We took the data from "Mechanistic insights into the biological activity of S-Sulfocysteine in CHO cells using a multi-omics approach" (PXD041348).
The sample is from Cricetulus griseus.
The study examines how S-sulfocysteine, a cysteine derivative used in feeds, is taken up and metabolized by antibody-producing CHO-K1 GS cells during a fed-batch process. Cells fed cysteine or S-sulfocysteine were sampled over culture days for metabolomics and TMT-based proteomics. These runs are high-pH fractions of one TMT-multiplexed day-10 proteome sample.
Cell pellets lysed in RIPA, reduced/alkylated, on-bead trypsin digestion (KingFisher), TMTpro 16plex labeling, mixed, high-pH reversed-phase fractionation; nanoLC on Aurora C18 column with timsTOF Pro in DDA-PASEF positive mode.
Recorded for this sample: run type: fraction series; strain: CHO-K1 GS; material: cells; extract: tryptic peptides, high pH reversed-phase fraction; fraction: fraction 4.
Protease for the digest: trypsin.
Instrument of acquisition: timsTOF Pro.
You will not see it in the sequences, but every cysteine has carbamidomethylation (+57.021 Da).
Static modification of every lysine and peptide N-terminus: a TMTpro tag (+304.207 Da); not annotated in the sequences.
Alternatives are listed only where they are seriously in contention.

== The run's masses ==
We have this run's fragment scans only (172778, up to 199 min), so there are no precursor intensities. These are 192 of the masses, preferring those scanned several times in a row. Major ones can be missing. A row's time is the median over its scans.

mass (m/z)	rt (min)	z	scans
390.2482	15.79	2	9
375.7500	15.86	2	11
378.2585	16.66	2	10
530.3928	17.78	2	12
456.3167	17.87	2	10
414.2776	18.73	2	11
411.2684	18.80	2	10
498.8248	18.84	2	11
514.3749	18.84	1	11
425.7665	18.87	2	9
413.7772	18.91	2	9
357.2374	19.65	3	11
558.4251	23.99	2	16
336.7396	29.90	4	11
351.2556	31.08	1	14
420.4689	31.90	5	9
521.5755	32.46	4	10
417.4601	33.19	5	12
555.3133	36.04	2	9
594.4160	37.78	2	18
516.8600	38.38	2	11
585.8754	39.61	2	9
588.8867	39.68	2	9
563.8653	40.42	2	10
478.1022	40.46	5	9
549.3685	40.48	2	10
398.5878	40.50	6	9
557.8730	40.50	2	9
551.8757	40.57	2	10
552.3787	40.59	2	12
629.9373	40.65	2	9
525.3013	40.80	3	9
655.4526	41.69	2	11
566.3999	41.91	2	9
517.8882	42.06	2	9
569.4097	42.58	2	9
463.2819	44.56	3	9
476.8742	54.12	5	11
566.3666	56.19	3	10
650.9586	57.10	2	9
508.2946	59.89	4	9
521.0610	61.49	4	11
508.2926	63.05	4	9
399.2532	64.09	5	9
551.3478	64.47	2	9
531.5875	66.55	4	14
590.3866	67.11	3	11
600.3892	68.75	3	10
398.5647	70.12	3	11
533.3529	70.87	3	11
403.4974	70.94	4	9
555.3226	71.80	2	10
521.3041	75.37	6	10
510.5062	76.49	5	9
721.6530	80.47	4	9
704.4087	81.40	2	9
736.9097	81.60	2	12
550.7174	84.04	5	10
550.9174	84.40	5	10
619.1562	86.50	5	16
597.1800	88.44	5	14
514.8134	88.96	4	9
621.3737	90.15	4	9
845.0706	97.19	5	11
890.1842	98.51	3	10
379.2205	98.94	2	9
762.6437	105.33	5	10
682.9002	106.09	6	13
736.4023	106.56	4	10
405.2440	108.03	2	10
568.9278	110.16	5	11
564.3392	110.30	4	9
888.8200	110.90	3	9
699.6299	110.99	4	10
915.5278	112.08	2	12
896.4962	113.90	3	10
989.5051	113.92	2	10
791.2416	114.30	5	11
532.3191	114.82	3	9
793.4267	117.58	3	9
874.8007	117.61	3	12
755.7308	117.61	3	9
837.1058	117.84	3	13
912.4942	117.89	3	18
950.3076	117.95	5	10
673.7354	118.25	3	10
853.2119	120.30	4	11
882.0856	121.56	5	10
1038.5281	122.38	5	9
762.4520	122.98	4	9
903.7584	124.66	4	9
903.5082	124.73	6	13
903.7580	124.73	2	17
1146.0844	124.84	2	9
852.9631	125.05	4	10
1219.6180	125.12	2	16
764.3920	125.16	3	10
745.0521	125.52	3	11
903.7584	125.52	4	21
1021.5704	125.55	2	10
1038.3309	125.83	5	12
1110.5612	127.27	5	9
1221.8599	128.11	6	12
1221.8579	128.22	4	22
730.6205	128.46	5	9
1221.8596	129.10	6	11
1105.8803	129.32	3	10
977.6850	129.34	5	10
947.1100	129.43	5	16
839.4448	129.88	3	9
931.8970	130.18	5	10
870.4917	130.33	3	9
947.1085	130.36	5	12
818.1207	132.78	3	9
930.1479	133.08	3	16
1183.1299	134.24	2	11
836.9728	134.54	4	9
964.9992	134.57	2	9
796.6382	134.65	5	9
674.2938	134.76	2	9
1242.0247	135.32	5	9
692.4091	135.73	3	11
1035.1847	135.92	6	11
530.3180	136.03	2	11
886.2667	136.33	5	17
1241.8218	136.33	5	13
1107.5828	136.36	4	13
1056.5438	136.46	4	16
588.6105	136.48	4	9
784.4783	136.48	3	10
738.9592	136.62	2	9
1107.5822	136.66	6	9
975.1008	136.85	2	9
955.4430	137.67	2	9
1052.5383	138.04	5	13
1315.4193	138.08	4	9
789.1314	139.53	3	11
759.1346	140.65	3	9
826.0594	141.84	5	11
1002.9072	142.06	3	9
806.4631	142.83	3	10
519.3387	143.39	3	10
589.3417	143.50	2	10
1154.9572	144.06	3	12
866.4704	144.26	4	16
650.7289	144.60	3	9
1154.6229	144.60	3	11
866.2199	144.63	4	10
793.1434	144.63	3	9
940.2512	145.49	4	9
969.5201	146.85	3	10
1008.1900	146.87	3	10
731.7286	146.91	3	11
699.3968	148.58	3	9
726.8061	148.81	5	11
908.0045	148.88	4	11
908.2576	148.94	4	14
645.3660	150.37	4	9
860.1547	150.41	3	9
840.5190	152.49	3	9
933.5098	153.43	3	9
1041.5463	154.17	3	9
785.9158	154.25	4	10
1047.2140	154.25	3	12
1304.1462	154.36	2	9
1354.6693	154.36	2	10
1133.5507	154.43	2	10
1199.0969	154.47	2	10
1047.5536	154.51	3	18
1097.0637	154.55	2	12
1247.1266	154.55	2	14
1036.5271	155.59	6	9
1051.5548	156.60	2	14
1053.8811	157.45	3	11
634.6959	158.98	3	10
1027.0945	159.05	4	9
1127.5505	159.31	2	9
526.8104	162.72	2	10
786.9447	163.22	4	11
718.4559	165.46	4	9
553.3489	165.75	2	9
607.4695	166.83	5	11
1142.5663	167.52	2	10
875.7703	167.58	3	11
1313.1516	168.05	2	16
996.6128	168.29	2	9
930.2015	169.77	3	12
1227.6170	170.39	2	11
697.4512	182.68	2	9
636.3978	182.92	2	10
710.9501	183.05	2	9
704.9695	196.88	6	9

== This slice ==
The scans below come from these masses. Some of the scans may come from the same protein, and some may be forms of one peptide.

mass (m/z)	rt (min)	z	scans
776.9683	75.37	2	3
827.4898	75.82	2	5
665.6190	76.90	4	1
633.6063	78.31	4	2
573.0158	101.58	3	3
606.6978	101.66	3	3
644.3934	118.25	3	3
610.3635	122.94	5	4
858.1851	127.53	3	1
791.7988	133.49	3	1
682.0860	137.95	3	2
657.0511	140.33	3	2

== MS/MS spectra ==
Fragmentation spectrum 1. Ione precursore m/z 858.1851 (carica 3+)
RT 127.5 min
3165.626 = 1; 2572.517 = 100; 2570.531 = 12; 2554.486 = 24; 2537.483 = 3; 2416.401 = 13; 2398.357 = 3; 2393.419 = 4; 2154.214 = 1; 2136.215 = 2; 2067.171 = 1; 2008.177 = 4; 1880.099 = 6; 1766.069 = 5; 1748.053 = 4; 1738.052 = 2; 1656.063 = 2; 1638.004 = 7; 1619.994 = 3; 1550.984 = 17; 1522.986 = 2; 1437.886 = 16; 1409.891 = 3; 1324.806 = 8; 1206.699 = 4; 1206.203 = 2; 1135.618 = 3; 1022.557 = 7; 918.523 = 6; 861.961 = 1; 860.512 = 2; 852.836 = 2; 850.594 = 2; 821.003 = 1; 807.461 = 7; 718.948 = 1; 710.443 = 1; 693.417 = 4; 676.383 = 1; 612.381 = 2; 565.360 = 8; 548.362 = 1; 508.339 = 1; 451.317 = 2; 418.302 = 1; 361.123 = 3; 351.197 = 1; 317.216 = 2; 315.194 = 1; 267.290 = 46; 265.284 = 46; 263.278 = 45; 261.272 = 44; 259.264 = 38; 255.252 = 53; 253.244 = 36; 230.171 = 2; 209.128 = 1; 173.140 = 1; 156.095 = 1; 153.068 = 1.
Labelled peaks:
418.302	b1
451.317	y1
508.339	y2
565.360	y3
612.381	b5^2+
676.383	y4-NH3
693.417	y4
710.443	b7-H2O^2+
807.461	y5
850.594	b2
861.961	y13^2+
1022.557	y7
1135.618	y8
1324.806	b6
1409.891	a7
1437.886	b7
1522.986	a8
1550.984	b8
1619.994	b9-H2O
1638.004	b9
1748.053	b10-H2O
1766.069	b10
1880.099	b11
2008.177	b12
2572.517	prec
Proposed sequence: LKPFETLLSQNQGGK
Estimated confidence: firm, 99%
Not ruled out: n/a
From: Glutathione S-transferase (Gstp1, A0A8C2MT86)

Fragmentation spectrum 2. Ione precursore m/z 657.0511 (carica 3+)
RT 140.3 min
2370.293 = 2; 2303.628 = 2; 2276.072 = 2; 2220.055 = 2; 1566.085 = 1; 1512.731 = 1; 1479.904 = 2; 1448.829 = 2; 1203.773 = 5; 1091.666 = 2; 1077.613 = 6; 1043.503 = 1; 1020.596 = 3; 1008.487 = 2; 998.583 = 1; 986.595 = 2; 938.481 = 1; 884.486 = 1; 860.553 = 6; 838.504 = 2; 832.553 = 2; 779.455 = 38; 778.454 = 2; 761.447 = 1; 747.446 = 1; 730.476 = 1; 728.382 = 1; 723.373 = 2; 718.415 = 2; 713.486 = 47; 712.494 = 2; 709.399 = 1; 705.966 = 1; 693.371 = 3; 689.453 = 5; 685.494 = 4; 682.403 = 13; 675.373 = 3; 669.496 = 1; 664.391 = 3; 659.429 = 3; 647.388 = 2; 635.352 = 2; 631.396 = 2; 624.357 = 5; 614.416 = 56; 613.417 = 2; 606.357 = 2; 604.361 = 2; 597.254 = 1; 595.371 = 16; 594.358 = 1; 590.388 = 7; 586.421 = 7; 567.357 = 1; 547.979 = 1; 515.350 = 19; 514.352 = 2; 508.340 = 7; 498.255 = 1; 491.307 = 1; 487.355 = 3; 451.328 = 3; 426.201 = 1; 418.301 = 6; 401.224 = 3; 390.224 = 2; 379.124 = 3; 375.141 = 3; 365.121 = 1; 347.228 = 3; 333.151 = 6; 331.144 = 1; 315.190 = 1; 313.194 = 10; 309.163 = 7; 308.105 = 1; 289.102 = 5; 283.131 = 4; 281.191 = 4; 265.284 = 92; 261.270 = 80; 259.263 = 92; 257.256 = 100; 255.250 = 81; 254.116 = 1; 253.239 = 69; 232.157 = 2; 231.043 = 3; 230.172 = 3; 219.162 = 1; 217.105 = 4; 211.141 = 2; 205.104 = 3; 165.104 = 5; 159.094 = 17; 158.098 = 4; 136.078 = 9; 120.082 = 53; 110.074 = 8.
Labelled peaks:
120.082	immonium F
331.144	int CGL
487.355	a2
508.340	y2
515.350	b2
586.421	a3
595.371	y3
614.416	b3
664.391	y4-H2O
682.403	y4
685.494	a4
713.486	b4
761.447	y5-H2O
779.455	y5
860.553	b5
1077.613	b7
Proposed sequence: PLVVFCGLPSSGK
Estimated confidence: firm, 99%
Not ruled out: n/a
From: Protein KTI12 homolog (Kti12, A0A9J7JHG6)

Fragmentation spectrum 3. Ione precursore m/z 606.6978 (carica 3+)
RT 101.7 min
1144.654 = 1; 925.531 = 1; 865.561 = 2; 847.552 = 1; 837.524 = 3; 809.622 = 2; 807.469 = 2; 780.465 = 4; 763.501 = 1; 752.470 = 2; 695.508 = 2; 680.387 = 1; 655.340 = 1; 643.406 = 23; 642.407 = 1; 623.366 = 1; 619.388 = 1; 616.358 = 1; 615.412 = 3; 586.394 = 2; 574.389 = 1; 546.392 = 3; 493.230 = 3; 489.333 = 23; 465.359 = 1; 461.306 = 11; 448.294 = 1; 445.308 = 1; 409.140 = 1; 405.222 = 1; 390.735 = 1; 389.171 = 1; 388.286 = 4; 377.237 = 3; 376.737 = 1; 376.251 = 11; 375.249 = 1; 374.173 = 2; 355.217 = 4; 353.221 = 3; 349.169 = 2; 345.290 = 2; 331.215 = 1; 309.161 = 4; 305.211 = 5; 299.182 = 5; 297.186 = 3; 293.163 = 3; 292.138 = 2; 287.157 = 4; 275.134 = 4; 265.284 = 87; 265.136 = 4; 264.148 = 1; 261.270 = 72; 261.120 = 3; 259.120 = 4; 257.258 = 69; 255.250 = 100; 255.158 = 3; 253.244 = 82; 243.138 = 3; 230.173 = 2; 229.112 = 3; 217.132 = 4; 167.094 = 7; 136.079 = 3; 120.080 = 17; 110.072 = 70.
Labelled peaks:
110.072	immonium H
120.080	immonium F
292.138	int PGH
305.211	tag ion
374.173	int PFE
376.251	b1
390.735	b5^2+
405.222	int LPGH
489.333	b2
493.230	y4
586.394	b3
615.412	a4
643.406	b4
752.470	a5
780.465	b5
837.524	int PGHLK
925.531	y5
Proposed sequence: ALPGHLKPFET
Estimated confidence: good, 85%
Not ruled out: n/a
From: Glutathione S-transferase (Gstp1, A0A8C2MT86)

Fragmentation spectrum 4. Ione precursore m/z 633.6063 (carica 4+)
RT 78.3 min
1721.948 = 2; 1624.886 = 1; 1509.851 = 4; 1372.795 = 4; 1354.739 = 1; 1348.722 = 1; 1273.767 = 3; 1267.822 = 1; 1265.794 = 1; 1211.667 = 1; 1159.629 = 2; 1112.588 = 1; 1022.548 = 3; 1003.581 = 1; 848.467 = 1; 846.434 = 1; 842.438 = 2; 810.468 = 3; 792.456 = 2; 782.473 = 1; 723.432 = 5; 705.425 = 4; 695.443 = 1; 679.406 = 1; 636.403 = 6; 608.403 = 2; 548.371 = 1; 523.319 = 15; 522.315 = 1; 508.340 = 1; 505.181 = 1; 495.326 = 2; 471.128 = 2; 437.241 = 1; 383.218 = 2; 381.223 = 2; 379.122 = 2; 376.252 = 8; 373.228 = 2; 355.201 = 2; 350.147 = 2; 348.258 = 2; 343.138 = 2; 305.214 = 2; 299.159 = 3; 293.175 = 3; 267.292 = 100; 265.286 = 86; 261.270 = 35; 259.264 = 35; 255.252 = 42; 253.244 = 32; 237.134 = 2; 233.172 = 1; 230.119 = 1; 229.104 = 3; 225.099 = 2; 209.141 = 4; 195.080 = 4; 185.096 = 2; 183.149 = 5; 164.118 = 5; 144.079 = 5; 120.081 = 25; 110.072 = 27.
Labelled peaks:
110.072	immonium H
120.081	immonium F
305.214	tag ion
343.138	int NGNG
348.258	a1
350.147	int PDH
376.252	b1
495.326	a2
508.340	y2
523.319	b2
608.403	a3
636.403	b3
679.406	y4
695.443	a4
705.425	b4-H2O
723.432	b4
782.473	a5
792.456	b5-H2O
810.468	b5
1003.581	y7
1022.548	b7
1372.795	y10
1509.851	y11
1624.886	y12
1721.948	y13
Proposed sequence: AFLSSPDHVNRPINGNGK
Estimated confidence: firm, 99%
Not ruled out: n/a
From: Glutathione S-transferase (Gstp1, A0A8C2MT86)

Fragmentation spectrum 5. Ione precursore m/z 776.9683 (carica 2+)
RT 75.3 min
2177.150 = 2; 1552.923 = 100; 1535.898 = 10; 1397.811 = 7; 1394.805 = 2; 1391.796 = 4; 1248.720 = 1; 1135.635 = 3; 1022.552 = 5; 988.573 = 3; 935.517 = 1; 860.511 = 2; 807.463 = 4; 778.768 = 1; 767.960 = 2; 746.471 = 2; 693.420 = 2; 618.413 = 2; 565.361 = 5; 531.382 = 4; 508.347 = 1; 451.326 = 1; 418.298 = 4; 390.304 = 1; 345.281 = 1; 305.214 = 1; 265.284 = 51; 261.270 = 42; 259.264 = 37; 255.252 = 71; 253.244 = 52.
Against scan 1, this peptide measures about 1019.61 Da lighter. The peaks in common include scan 1's b1, y3, y4, y5, y7 and y8. Moved by the same mass: scan 1's b8 to 531.382 (b2 here), b10 to 746.471 (b4 here), b12 to 988.573 (b6 here).
Labelled peaks:
305.214	tag ion
390.304	a1
418.298	b1
531.382	b2
565.361	y3
618.413	b3
693.420	y4
746.471	b4
767.960	prec-H2O^2+
807.463	y5
860.511	b5
935.517	y6
988.573	b6
1022.552	y7
1135.635	y8
1552.923	prec
Proposed sequence: LLSQNQGGK
Estimated confidence: good, 90%
Not ruled out: n/a
From: Glutathione S-transferase (Gstp1, A0A8C2MT86)

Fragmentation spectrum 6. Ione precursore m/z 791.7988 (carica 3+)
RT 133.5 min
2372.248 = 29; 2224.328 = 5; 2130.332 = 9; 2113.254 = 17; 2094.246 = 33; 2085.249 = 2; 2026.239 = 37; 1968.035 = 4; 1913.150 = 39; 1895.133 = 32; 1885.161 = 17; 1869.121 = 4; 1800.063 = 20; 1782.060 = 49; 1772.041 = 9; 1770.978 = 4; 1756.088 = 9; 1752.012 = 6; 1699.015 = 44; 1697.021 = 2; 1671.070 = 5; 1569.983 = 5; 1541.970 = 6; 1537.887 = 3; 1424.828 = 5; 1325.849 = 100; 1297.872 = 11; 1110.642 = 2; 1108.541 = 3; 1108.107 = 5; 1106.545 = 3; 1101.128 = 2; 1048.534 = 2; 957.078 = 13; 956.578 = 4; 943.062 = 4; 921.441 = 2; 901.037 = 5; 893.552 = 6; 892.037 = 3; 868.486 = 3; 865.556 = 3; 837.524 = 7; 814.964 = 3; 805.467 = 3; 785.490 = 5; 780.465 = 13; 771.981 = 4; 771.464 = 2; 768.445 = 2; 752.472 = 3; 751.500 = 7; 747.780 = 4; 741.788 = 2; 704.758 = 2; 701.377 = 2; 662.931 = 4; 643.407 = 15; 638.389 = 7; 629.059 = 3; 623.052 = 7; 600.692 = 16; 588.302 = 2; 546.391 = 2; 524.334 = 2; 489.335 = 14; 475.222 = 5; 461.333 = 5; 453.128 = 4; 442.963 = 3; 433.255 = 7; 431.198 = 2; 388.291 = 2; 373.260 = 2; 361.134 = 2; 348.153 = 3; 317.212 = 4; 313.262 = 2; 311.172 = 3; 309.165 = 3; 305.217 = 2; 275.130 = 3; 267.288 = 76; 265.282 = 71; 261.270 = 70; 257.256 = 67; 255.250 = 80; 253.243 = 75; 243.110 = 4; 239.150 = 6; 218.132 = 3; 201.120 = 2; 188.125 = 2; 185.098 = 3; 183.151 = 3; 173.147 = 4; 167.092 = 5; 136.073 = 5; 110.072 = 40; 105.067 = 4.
Relative to scan 3, the neutral mass is about 555.30 Da heavier. The peaks in common include scan 3's b2, b4 and b5. Shifted by that mass: that scan's y4 to 1048.534 (y9 here).
Labelled peaks:
110.072	immonium H
243.110	y2-H2O
348.153	y3
461.333	a2
475.222	int PFET
489.335	b2
588.302	int PFETL
643.407	b4
752.472	a5
780.465	b5
785.490	b9^2+
837.524	int PGHLK
865.556	a6
892.037	b11-NH3^2+
893.552	b6
957.078	b12^2+
1048.534	y9
1325.849	b7
1541.970	a9
1569.983	b9
1699.015	b10
1770.978	y13-NH3
1782.060	b11-H2O
1800.063	b11
1885.161	a12
1895.133	b12-H2O
1913.150	b12
2026.239	b13
2113.254	b14
2224.328	b15-NH3
Proposed sequence: ALPGHLKPFETLLSQN
Estimated confidence: firm, 99%
Not ruled out: n/a
From: Glutathione S-transferase (Gstp1, A0A8C2MT86)

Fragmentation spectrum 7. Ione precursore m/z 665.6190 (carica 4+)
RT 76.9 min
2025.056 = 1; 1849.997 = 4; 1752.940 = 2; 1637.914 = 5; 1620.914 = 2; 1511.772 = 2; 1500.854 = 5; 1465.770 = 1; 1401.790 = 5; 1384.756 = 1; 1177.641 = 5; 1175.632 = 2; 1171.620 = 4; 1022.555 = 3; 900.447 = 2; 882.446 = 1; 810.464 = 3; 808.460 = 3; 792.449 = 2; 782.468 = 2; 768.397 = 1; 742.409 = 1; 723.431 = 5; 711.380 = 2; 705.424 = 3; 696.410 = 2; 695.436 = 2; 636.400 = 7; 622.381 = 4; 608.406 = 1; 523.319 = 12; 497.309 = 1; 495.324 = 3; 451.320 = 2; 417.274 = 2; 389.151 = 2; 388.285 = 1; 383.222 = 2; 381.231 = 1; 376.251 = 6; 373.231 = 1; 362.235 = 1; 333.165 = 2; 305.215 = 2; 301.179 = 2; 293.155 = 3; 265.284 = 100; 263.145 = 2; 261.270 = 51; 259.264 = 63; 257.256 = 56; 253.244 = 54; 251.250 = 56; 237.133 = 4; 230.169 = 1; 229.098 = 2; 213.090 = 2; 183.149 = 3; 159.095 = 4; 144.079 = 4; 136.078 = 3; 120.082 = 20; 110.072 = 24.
Compared with scan 4, the neutral mass is about 128.05 Da heavier. The peaks in common include that scan's b1, b2, b3, b4, b5 and b7. Shifted by that mass: that scan's y10 to 1500.854 (y11 here), y11 to 1637.914 (y12 here), y12 to 1752.940 (y13 here), y13 to 1849.997 (y14 here).
Labelled peaks:
110.072	immonium H
120.082	immonium F
305.215	tag ion
376.251	b1
495.324	a2
523.319	b2
608.406	a3
636.400	b3
695.436	a4
705.424	b4-H2O
723.431	b4
742.409	y11-NH3^2+
782.468	a5
792.449	b5-H2O
810.464	b5
1022.555	b7
1384.756	y10-NH3
1401.790	y10
1500.854	y11
1511.772	b11-NH3
1637.914	y12
1752.940	y13
1849.997	y14
Proposed sequence: AFLSSPDHVNRPINGNGKQ
Estimated confidence: firm, 99%
Not ruled out: n/a
From: Glutathione S-transferase (Gstp1, A0A8C2MT86)

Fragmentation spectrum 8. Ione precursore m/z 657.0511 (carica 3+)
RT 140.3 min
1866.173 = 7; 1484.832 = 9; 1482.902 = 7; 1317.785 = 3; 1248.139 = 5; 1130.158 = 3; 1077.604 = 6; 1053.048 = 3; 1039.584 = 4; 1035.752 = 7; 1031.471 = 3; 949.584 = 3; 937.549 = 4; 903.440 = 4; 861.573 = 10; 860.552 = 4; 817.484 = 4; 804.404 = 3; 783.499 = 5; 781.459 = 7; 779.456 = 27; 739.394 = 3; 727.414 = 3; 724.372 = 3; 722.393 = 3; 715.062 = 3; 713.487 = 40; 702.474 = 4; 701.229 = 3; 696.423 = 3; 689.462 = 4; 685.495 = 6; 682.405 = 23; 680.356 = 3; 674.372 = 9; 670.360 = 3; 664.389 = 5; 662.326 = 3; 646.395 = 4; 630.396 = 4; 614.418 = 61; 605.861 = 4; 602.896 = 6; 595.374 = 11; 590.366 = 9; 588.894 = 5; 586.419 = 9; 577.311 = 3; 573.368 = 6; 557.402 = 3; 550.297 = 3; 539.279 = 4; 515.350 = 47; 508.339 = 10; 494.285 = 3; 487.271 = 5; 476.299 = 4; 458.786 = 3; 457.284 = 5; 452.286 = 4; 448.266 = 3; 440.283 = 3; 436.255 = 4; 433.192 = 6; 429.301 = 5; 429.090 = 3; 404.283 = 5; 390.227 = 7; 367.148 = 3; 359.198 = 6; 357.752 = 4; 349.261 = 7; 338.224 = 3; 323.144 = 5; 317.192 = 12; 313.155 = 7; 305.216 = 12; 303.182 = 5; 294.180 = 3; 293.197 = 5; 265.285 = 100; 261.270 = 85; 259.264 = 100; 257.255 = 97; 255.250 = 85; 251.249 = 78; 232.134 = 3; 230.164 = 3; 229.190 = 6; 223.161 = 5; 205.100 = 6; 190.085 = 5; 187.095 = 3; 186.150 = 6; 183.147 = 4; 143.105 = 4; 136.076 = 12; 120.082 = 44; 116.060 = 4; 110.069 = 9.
Same precursor as scan 2 and at about the same time. Shared peaks include scan 2's b3, b4, b5, b7, y2, y3, y4 and y5.
Labelled peaks:
120.082	immonium F
305.216	tag ion
390.227	y5^2+
508.339	y2
515.350	b2
586.419	a3
595.374	y3
614.418	b3
664.389	y4-H2O
682.405	y4
685.495	a4
713.487	b4
779.456	y5
860.552	b5
1077.604	b7
Proposed sequence: PLVVFCGLPSSGK
Estimated confidence: firm, 99%
Not ruled out: n/a
From: Protein KTI12 homolog (Kti12, A0A9J7JHG6)

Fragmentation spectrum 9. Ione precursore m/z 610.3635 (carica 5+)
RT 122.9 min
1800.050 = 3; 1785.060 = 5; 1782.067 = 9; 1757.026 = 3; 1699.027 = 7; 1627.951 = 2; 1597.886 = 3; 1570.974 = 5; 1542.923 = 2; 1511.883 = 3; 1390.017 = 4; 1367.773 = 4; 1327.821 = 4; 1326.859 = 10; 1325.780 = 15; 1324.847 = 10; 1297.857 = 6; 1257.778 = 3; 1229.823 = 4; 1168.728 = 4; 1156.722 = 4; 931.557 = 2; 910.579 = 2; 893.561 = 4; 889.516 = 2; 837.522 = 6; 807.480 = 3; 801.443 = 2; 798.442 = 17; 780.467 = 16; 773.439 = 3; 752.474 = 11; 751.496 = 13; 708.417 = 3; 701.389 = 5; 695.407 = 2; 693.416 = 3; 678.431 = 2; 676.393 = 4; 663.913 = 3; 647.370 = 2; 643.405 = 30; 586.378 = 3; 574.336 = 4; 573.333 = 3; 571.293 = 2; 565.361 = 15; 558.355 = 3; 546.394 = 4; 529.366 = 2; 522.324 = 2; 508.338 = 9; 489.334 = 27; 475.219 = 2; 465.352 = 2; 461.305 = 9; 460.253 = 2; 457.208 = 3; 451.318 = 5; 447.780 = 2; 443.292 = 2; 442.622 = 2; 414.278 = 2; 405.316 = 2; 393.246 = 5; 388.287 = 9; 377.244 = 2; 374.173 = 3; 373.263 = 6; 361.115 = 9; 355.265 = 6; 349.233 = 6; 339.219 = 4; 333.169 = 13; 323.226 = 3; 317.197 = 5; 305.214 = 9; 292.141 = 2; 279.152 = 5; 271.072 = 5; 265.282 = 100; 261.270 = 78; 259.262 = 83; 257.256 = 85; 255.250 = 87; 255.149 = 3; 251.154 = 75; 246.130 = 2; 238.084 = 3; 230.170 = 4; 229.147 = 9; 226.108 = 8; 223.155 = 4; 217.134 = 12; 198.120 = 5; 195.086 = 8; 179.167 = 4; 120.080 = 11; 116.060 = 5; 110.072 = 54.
Against scan 1, this peptide measures about 475.25 Da heavier. Recurring here: scan 1's y1, y2, y3, y4 and y5. Moved by the same mass: that scan's b1 to 893.561 (b6 here), b6 to 1800.050 (b11 here).
Labelled peaks:
110.072	immonium H
120.080	immonium F
305.214	tag ion
442.622	b7^3+
451.318	y1
489.334	b2
508.338	y2
565.361	y3
586.378	b3
643.405	b4
676.393	y4-NH3
693.416	y4
752.474	a5
780.467	b5
807.480	y5
893.561	b6
1699.027	b10
1782.067	b11-H2O
1800.050	b11
Proposed sequence: ALPGHLKPFETLLSQNQGGK
Estimated confidence: firm, 99%
Not ruled out: n/a
From: Glutathione S-transferase (Gstp1, A0A8C2MT86)

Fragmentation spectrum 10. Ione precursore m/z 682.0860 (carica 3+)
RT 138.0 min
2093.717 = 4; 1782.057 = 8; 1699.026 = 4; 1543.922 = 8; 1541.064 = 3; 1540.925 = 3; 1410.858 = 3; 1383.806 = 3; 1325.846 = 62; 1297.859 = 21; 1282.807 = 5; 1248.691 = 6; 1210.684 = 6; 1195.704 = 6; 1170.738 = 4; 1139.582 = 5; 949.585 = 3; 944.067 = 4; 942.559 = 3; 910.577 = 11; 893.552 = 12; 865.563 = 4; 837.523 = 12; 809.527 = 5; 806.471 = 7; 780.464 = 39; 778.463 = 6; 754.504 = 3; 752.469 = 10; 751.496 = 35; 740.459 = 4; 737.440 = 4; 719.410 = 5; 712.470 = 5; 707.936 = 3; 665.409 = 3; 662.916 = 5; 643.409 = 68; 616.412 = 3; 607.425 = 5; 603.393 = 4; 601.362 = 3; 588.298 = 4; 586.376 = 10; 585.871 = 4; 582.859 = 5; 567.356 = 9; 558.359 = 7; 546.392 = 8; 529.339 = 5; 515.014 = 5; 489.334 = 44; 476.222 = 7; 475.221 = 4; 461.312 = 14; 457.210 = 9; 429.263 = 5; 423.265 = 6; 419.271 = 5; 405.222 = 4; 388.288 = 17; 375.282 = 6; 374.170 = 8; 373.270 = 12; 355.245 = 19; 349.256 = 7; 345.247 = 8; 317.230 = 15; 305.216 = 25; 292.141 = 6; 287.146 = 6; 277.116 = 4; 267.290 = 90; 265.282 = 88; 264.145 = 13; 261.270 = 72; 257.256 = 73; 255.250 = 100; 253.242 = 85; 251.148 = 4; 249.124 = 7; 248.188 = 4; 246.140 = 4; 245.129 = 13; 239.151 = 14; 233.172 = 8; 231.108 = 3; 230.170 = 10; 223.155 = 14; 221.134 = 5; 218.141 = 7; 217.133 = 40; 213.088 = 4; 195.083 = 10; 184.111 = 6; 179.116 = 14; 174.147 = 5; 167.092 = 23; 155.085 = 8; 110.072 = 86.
Relative to scan 3, this peptide measures about 226.16 Da heavier. The peaks in common include scan 3's b2, b4 and b5. Moved by the same mass: that scan's y4 to 719.410 (y6 here).
Labelled peaks:
110.072	immonium H
292.141	int PGH
305.216	tag ion
374.170	int PFE
405.222	int LPGH
475.221	int PFET
489.334	b2
567.356	y7-H2O^2+
588.298	int PFETL
643.409	b4
719.410	y6
752.469	a5
778.463	y11^2+
780.464	b5
806.471	int KPFE
837.523	int PGHLK
865.563	a6
893.552	b6
1297.859	a7
1325.846	b7
1383.806	y9-H2O
1699.026	b10
1782.057	b11-H2O
Proposed sequence: ALPGHLKPFETLL
Estimated confidence: good, 95%
Not ruled out: n/a
From: Glutathione S-transferase (Gstp1, A0A8C2MT86)

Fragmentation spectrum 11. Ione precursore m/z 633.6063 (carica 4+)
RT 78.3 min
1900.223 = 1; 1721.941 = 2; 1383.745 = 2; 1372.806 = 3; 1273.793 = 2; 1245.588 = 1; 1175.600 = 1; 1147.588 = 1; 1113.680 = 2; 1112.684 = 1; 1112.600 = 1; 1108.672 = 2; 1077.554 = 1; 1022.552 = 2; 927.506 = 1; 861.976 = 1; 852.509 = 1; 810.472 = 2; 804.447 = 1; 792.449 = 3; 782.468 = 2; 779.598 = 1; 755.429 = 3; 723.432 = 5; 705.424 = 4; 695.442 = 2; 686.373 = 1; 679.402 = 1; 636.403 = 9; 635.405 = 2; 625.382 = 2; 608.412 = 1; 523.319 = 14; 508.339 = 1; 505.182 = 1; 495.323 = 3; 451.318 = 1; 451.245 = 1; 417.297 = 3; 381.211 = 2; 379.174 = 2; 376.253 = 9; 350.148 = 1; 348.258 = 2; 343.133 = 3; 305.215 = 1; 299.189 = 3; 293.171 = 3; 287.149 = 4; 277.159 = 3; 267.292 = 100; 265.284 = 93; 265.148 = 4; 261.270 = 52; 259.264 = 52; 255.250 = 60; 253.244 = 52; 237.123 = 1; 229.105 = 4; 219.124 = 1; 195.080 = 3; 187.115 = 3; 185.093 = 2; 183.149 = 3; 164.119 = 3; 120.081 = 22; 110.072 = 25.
Same precursor as scan 4 and at about the same time. The peaks in common include scan 4's b3, b4, b5, b7, y2, y4, y10 and y13.
Labelled peaks:
110.072	immonium H
120.081	immonium F
305.215	tag ion
348.258	a1
376.253	b1
451.318	y1
495.323	a2
508.339	y2
523.319	b2
608.412	a3
636.403	b3
679.402	y4
695.442	a4
705.424	b4-H2O
723.432	b4
755.429	y11^2+
782.468	a5
792.449	b5-H2O
804.447	b12-H2O^2+
810.472	b5
1022.552	b7
1372.806	y10
1721.941	y13
Proposed sequence: AFLSSPDHVNRPINGNGK
Estimated confidence: firm, 99%
Not ruled out: n/a
From: Glutathione S-transferase (Gstp1, A0A8C2MT86)

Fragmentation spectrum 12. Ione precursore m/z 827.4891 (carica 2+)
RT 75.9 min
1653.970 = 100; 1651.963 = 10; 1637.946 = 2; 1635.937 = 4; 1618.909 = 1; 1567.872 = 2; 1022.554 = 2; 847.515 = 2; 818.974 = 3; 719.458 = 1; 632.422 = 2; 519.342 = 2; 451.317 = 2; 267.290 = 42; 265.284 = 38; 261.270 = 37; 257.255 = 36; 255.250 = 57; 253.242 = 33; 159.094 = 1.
Relative to scan 5, the neutral mass is about 101.04 Da heavier. Recurring here: that scan's y7. Moved by the same mass: scan 5's b1 to 519.342 (b2 here), b2 to 632.422 (b3 here), b3 to 719.458 (b4 here), b4 to 847.515 (b5 here).
Labelled peaks:
451.317	y1
519.342	b2
632.422	b3
719.458	b4
818.974	prec-NH3^2+
847.515	b5
1022.554	y7
1653.970	prec
Proposed sequence: TLLSQNQGGK
Estimated confidence: good, 90%
Not ruled out: n/a
From: Glutathione S-transferase (Gstp1, A0A8C2MT86)

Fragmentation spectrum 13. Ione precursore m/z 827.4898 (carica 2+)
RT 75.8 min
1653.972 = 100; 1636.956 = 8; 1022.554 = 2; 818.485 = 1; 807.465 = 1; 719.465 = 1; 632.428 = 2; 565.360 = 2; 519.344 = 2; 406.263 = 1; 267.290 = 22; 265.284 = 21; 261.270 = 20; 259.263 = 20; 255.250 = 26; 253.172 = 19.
Same precursor as scan 12 and at about the same time. Shared peaks include that scan's b2, b3, b4 and y7.
Labelled peaks:
406.263	b1
519.344	b2
565.360	y3
632.428	b3
719.465	b4
807.465	y5
818.485	prec-H2O^2+
1022.554	y7
1653.972	prec
Proposed sequence: TLLSQNQGGK
Estimated confidence: good, 90%
Not ruled out: n/a
From: Glutathione S-transferase (Gstp1, A0A8C2MT86)

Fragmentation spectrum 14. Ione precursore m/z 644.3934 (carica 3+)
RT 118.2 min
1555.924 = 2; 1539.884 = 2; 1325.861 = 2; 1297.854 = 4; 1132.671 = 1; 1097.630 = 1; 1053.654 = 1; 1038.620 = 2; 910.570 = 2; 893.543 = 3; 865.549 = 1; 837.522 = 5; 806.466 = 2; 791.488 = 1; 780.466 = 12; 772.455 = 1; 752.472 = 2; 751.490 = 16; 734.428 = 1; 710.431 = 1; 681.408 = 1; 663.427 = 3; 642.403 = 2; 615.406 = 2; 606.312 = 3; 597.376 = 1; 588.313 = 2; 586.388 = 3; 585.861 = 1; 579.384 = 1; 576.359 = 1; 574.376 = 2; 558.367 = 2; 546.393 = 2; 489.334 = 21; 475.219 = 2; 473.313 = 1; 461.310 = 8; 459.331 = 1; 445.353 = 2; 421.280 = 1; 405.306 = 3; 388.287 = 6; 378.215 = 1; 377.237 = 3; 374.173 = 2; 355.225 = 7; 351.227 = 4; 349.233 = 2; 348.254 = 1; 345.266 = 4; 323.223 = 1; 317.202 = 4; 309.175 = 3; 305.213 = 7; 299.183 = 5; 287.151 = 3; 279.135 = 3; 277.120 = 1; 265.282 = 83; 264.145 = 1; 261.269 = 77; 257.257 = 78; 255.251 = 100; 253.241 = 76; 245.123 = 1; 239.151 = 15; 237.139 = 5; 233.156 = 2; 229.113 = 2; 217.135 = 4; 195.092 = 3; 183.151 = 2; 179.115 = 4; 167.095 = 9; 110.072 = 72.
Against scan 10, this peptide measures about 113.08 Da lighter. The peaks in common include scan 10's b2, b5, b6 and b7.
Labelled peaks:
110.072	immonium H
305.213	tag ion
348.254	a1
489.334	b2
576.359	y7^2+
586.388	b3
588.313	y5-H2O
606.312	y5
663.427	b7^2+
752.472	a5
780.466	b5
893.543	b6
1038.620	y6
1297.854	a7
1325.861	b7
1555.924	y11
Proposed sequence: ALPGHLKPFETL
Estimated confidence: tentative, 55%
Not ruled out: n/a
From: Glutathione S-transferase (Gstp1, A0A8C2MT86), if the peptide is right

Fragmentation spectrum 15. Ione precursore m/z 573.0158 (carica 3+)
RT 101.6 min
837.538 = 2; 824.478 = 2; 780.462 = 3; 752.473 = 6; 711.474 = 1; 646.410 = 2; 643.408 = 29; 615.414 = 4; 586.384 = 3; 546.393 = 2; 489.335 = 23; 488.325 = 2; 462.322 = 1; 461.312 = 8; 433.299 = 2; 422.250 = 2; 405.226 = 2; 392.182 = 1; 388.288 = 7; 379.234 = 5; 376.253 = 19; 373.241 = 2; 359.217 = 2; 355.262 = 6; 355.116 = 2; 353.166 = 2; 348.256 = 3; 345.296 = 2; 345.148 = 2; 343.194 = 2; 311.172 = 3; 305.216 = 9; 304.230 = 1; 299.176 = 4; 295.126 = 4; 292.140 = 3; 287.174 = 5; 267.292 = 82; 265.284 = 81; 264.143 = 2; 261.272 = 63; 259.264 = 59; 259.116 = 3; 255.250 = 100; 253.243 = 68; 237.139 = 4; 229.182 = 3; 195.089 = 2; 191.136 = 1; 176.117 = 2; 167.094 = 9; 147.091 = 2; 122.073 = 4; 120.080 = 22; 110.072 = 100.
Relative to scan 3, the neutral mass is about 101.05 Da lighter. Recurring here: scan 3's b1, b2, b3, b4 and b5. Moved by the same mass: scan 3's y4 to 392.182 (y3 here), y5 to 824.478 (y4 here).
Labelled peaks:
110.072	immonium H
120.080	immonium F
292.140	int PGH
295.126	y2
348.256	a1
376.253	b1
392.182	y3
489.335	b2
586.384	b3
615.414	a4
643.408	b4
752.473	a5
780.462	b5
824.478	y4
Proposed sequence: ALPGHLKPFE
Estimated confidence: good, 95%
Not ruled out: n/a
From: Glutathione S-transferase (Gstp1, A0A8C2MT86)

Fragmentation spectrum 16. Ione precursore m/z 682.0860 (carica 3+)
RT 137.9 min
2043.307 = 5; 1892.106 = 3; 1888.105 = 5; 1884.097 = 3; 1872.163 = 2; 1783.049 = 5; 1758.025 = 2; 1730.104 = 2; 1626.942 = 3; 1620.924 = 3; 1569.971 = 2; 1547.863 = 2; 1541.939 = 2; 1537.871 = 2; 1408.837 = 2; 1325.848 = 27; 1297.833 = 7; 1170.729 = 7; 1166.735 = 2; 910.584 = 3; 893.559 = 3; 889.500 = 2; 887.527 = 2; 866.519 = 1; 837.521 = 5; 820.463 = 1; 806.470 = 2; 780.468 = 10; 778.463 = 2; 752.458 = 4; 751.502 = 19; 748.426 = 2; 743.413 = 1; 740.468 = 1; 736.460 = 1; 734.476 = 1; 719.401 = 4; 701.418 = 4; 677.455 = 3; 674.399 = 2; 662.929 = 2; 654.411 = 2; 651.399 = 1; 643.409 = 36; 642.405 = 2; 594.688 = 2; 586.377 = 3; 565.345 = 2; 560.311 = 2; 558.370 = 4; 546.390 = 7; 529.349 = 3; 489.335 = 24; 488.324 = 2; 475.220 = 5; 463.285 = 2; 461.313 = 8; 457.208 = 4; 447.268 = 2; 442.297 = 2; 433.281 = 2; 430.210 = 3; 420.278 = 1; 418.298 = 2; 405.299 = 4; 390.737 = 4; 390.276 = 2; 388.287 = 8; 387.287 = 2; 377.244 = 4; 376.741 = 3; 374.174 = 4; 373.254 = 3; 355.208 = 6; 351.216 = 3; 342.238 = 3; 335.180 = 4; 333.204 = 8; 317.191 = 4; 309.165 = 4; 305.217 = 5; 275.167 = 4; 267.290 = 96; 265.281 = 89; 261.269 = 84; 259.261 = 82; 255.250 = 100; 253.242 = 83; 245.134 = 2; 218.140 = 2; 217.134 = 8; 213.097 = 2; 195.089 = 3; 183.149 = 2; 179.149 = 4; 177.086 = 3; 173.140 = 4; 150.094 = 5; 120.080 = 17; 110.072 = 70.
The same precursor as scan 10 and at about the same time. Recurring here: scan 10's b2, b4, b5, b6, b7, y6 and y11^2+.
Labelled peaks:
110.072	immonium H
120.080	immonium F
390.737	b5^2+
475.220	int PFET
489.335	b2
586.377	b3
643.409	b4
701.418	y9^2+
719.401	y6
740.468	int GHLK
778.463	y11^2+
780.468	b5
806.470	int KPFE
837.521	int PGHLK
893.559	b6
1325.848	b7
1569.971	b9
1783.049	b11-NH3
Proposed sequence: ALPGHLKPFETLL
Estimated confidence: firm, 98%
Not ruled out: n/a
From: Glutathione S-transferase (Gstp1, A0A8C2MT86)

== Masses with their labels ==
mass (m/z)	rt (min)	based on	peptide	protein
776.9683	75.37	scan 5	LLSQNQGGK	Gstp1
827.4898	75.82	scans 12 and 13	TLLSQNQGGK	Gstp1
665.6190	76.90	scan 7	AFLSSPDHVNRPINGNGKQ	Gstp1
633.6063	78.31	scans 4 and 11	AFLSSPDHVNRPINGNGK	Gstp1
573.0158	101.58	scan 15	ALPGHLKPFE	Gstp1
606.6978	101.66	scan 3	ALPGHLKPFET	Gstp1
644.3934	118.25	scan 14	ALPGHLKPFETL (uncertain)	Gstp1, if the peptide is right
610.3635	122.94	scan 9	ALPGHLKPFETLLSQNQGGK	Gstp1
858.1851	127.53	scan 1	LKPFETLLSQNQGGK	Gstp1
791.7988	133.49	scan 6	ALPGHLKPFETLLSQN	Gstp1
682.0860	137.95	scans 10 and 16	ALPGHLKPFETLL	Gstp1
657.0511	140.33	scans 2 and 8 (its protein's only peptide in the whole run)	PLVVFCGLPSSGK	Kti12 (rests on one peptide)

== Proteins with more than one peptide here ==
- Scans 1, 3, 4, 5, 6, 7, 9, 10, 11, 12, 13, 15 and 16: 10 peptides of Glutathione S-transferase (Gstp1, A0A8C2MT86). These scans cover residues 122-141 and 192-210 of its 210 residues. Scan 14 may belong here too.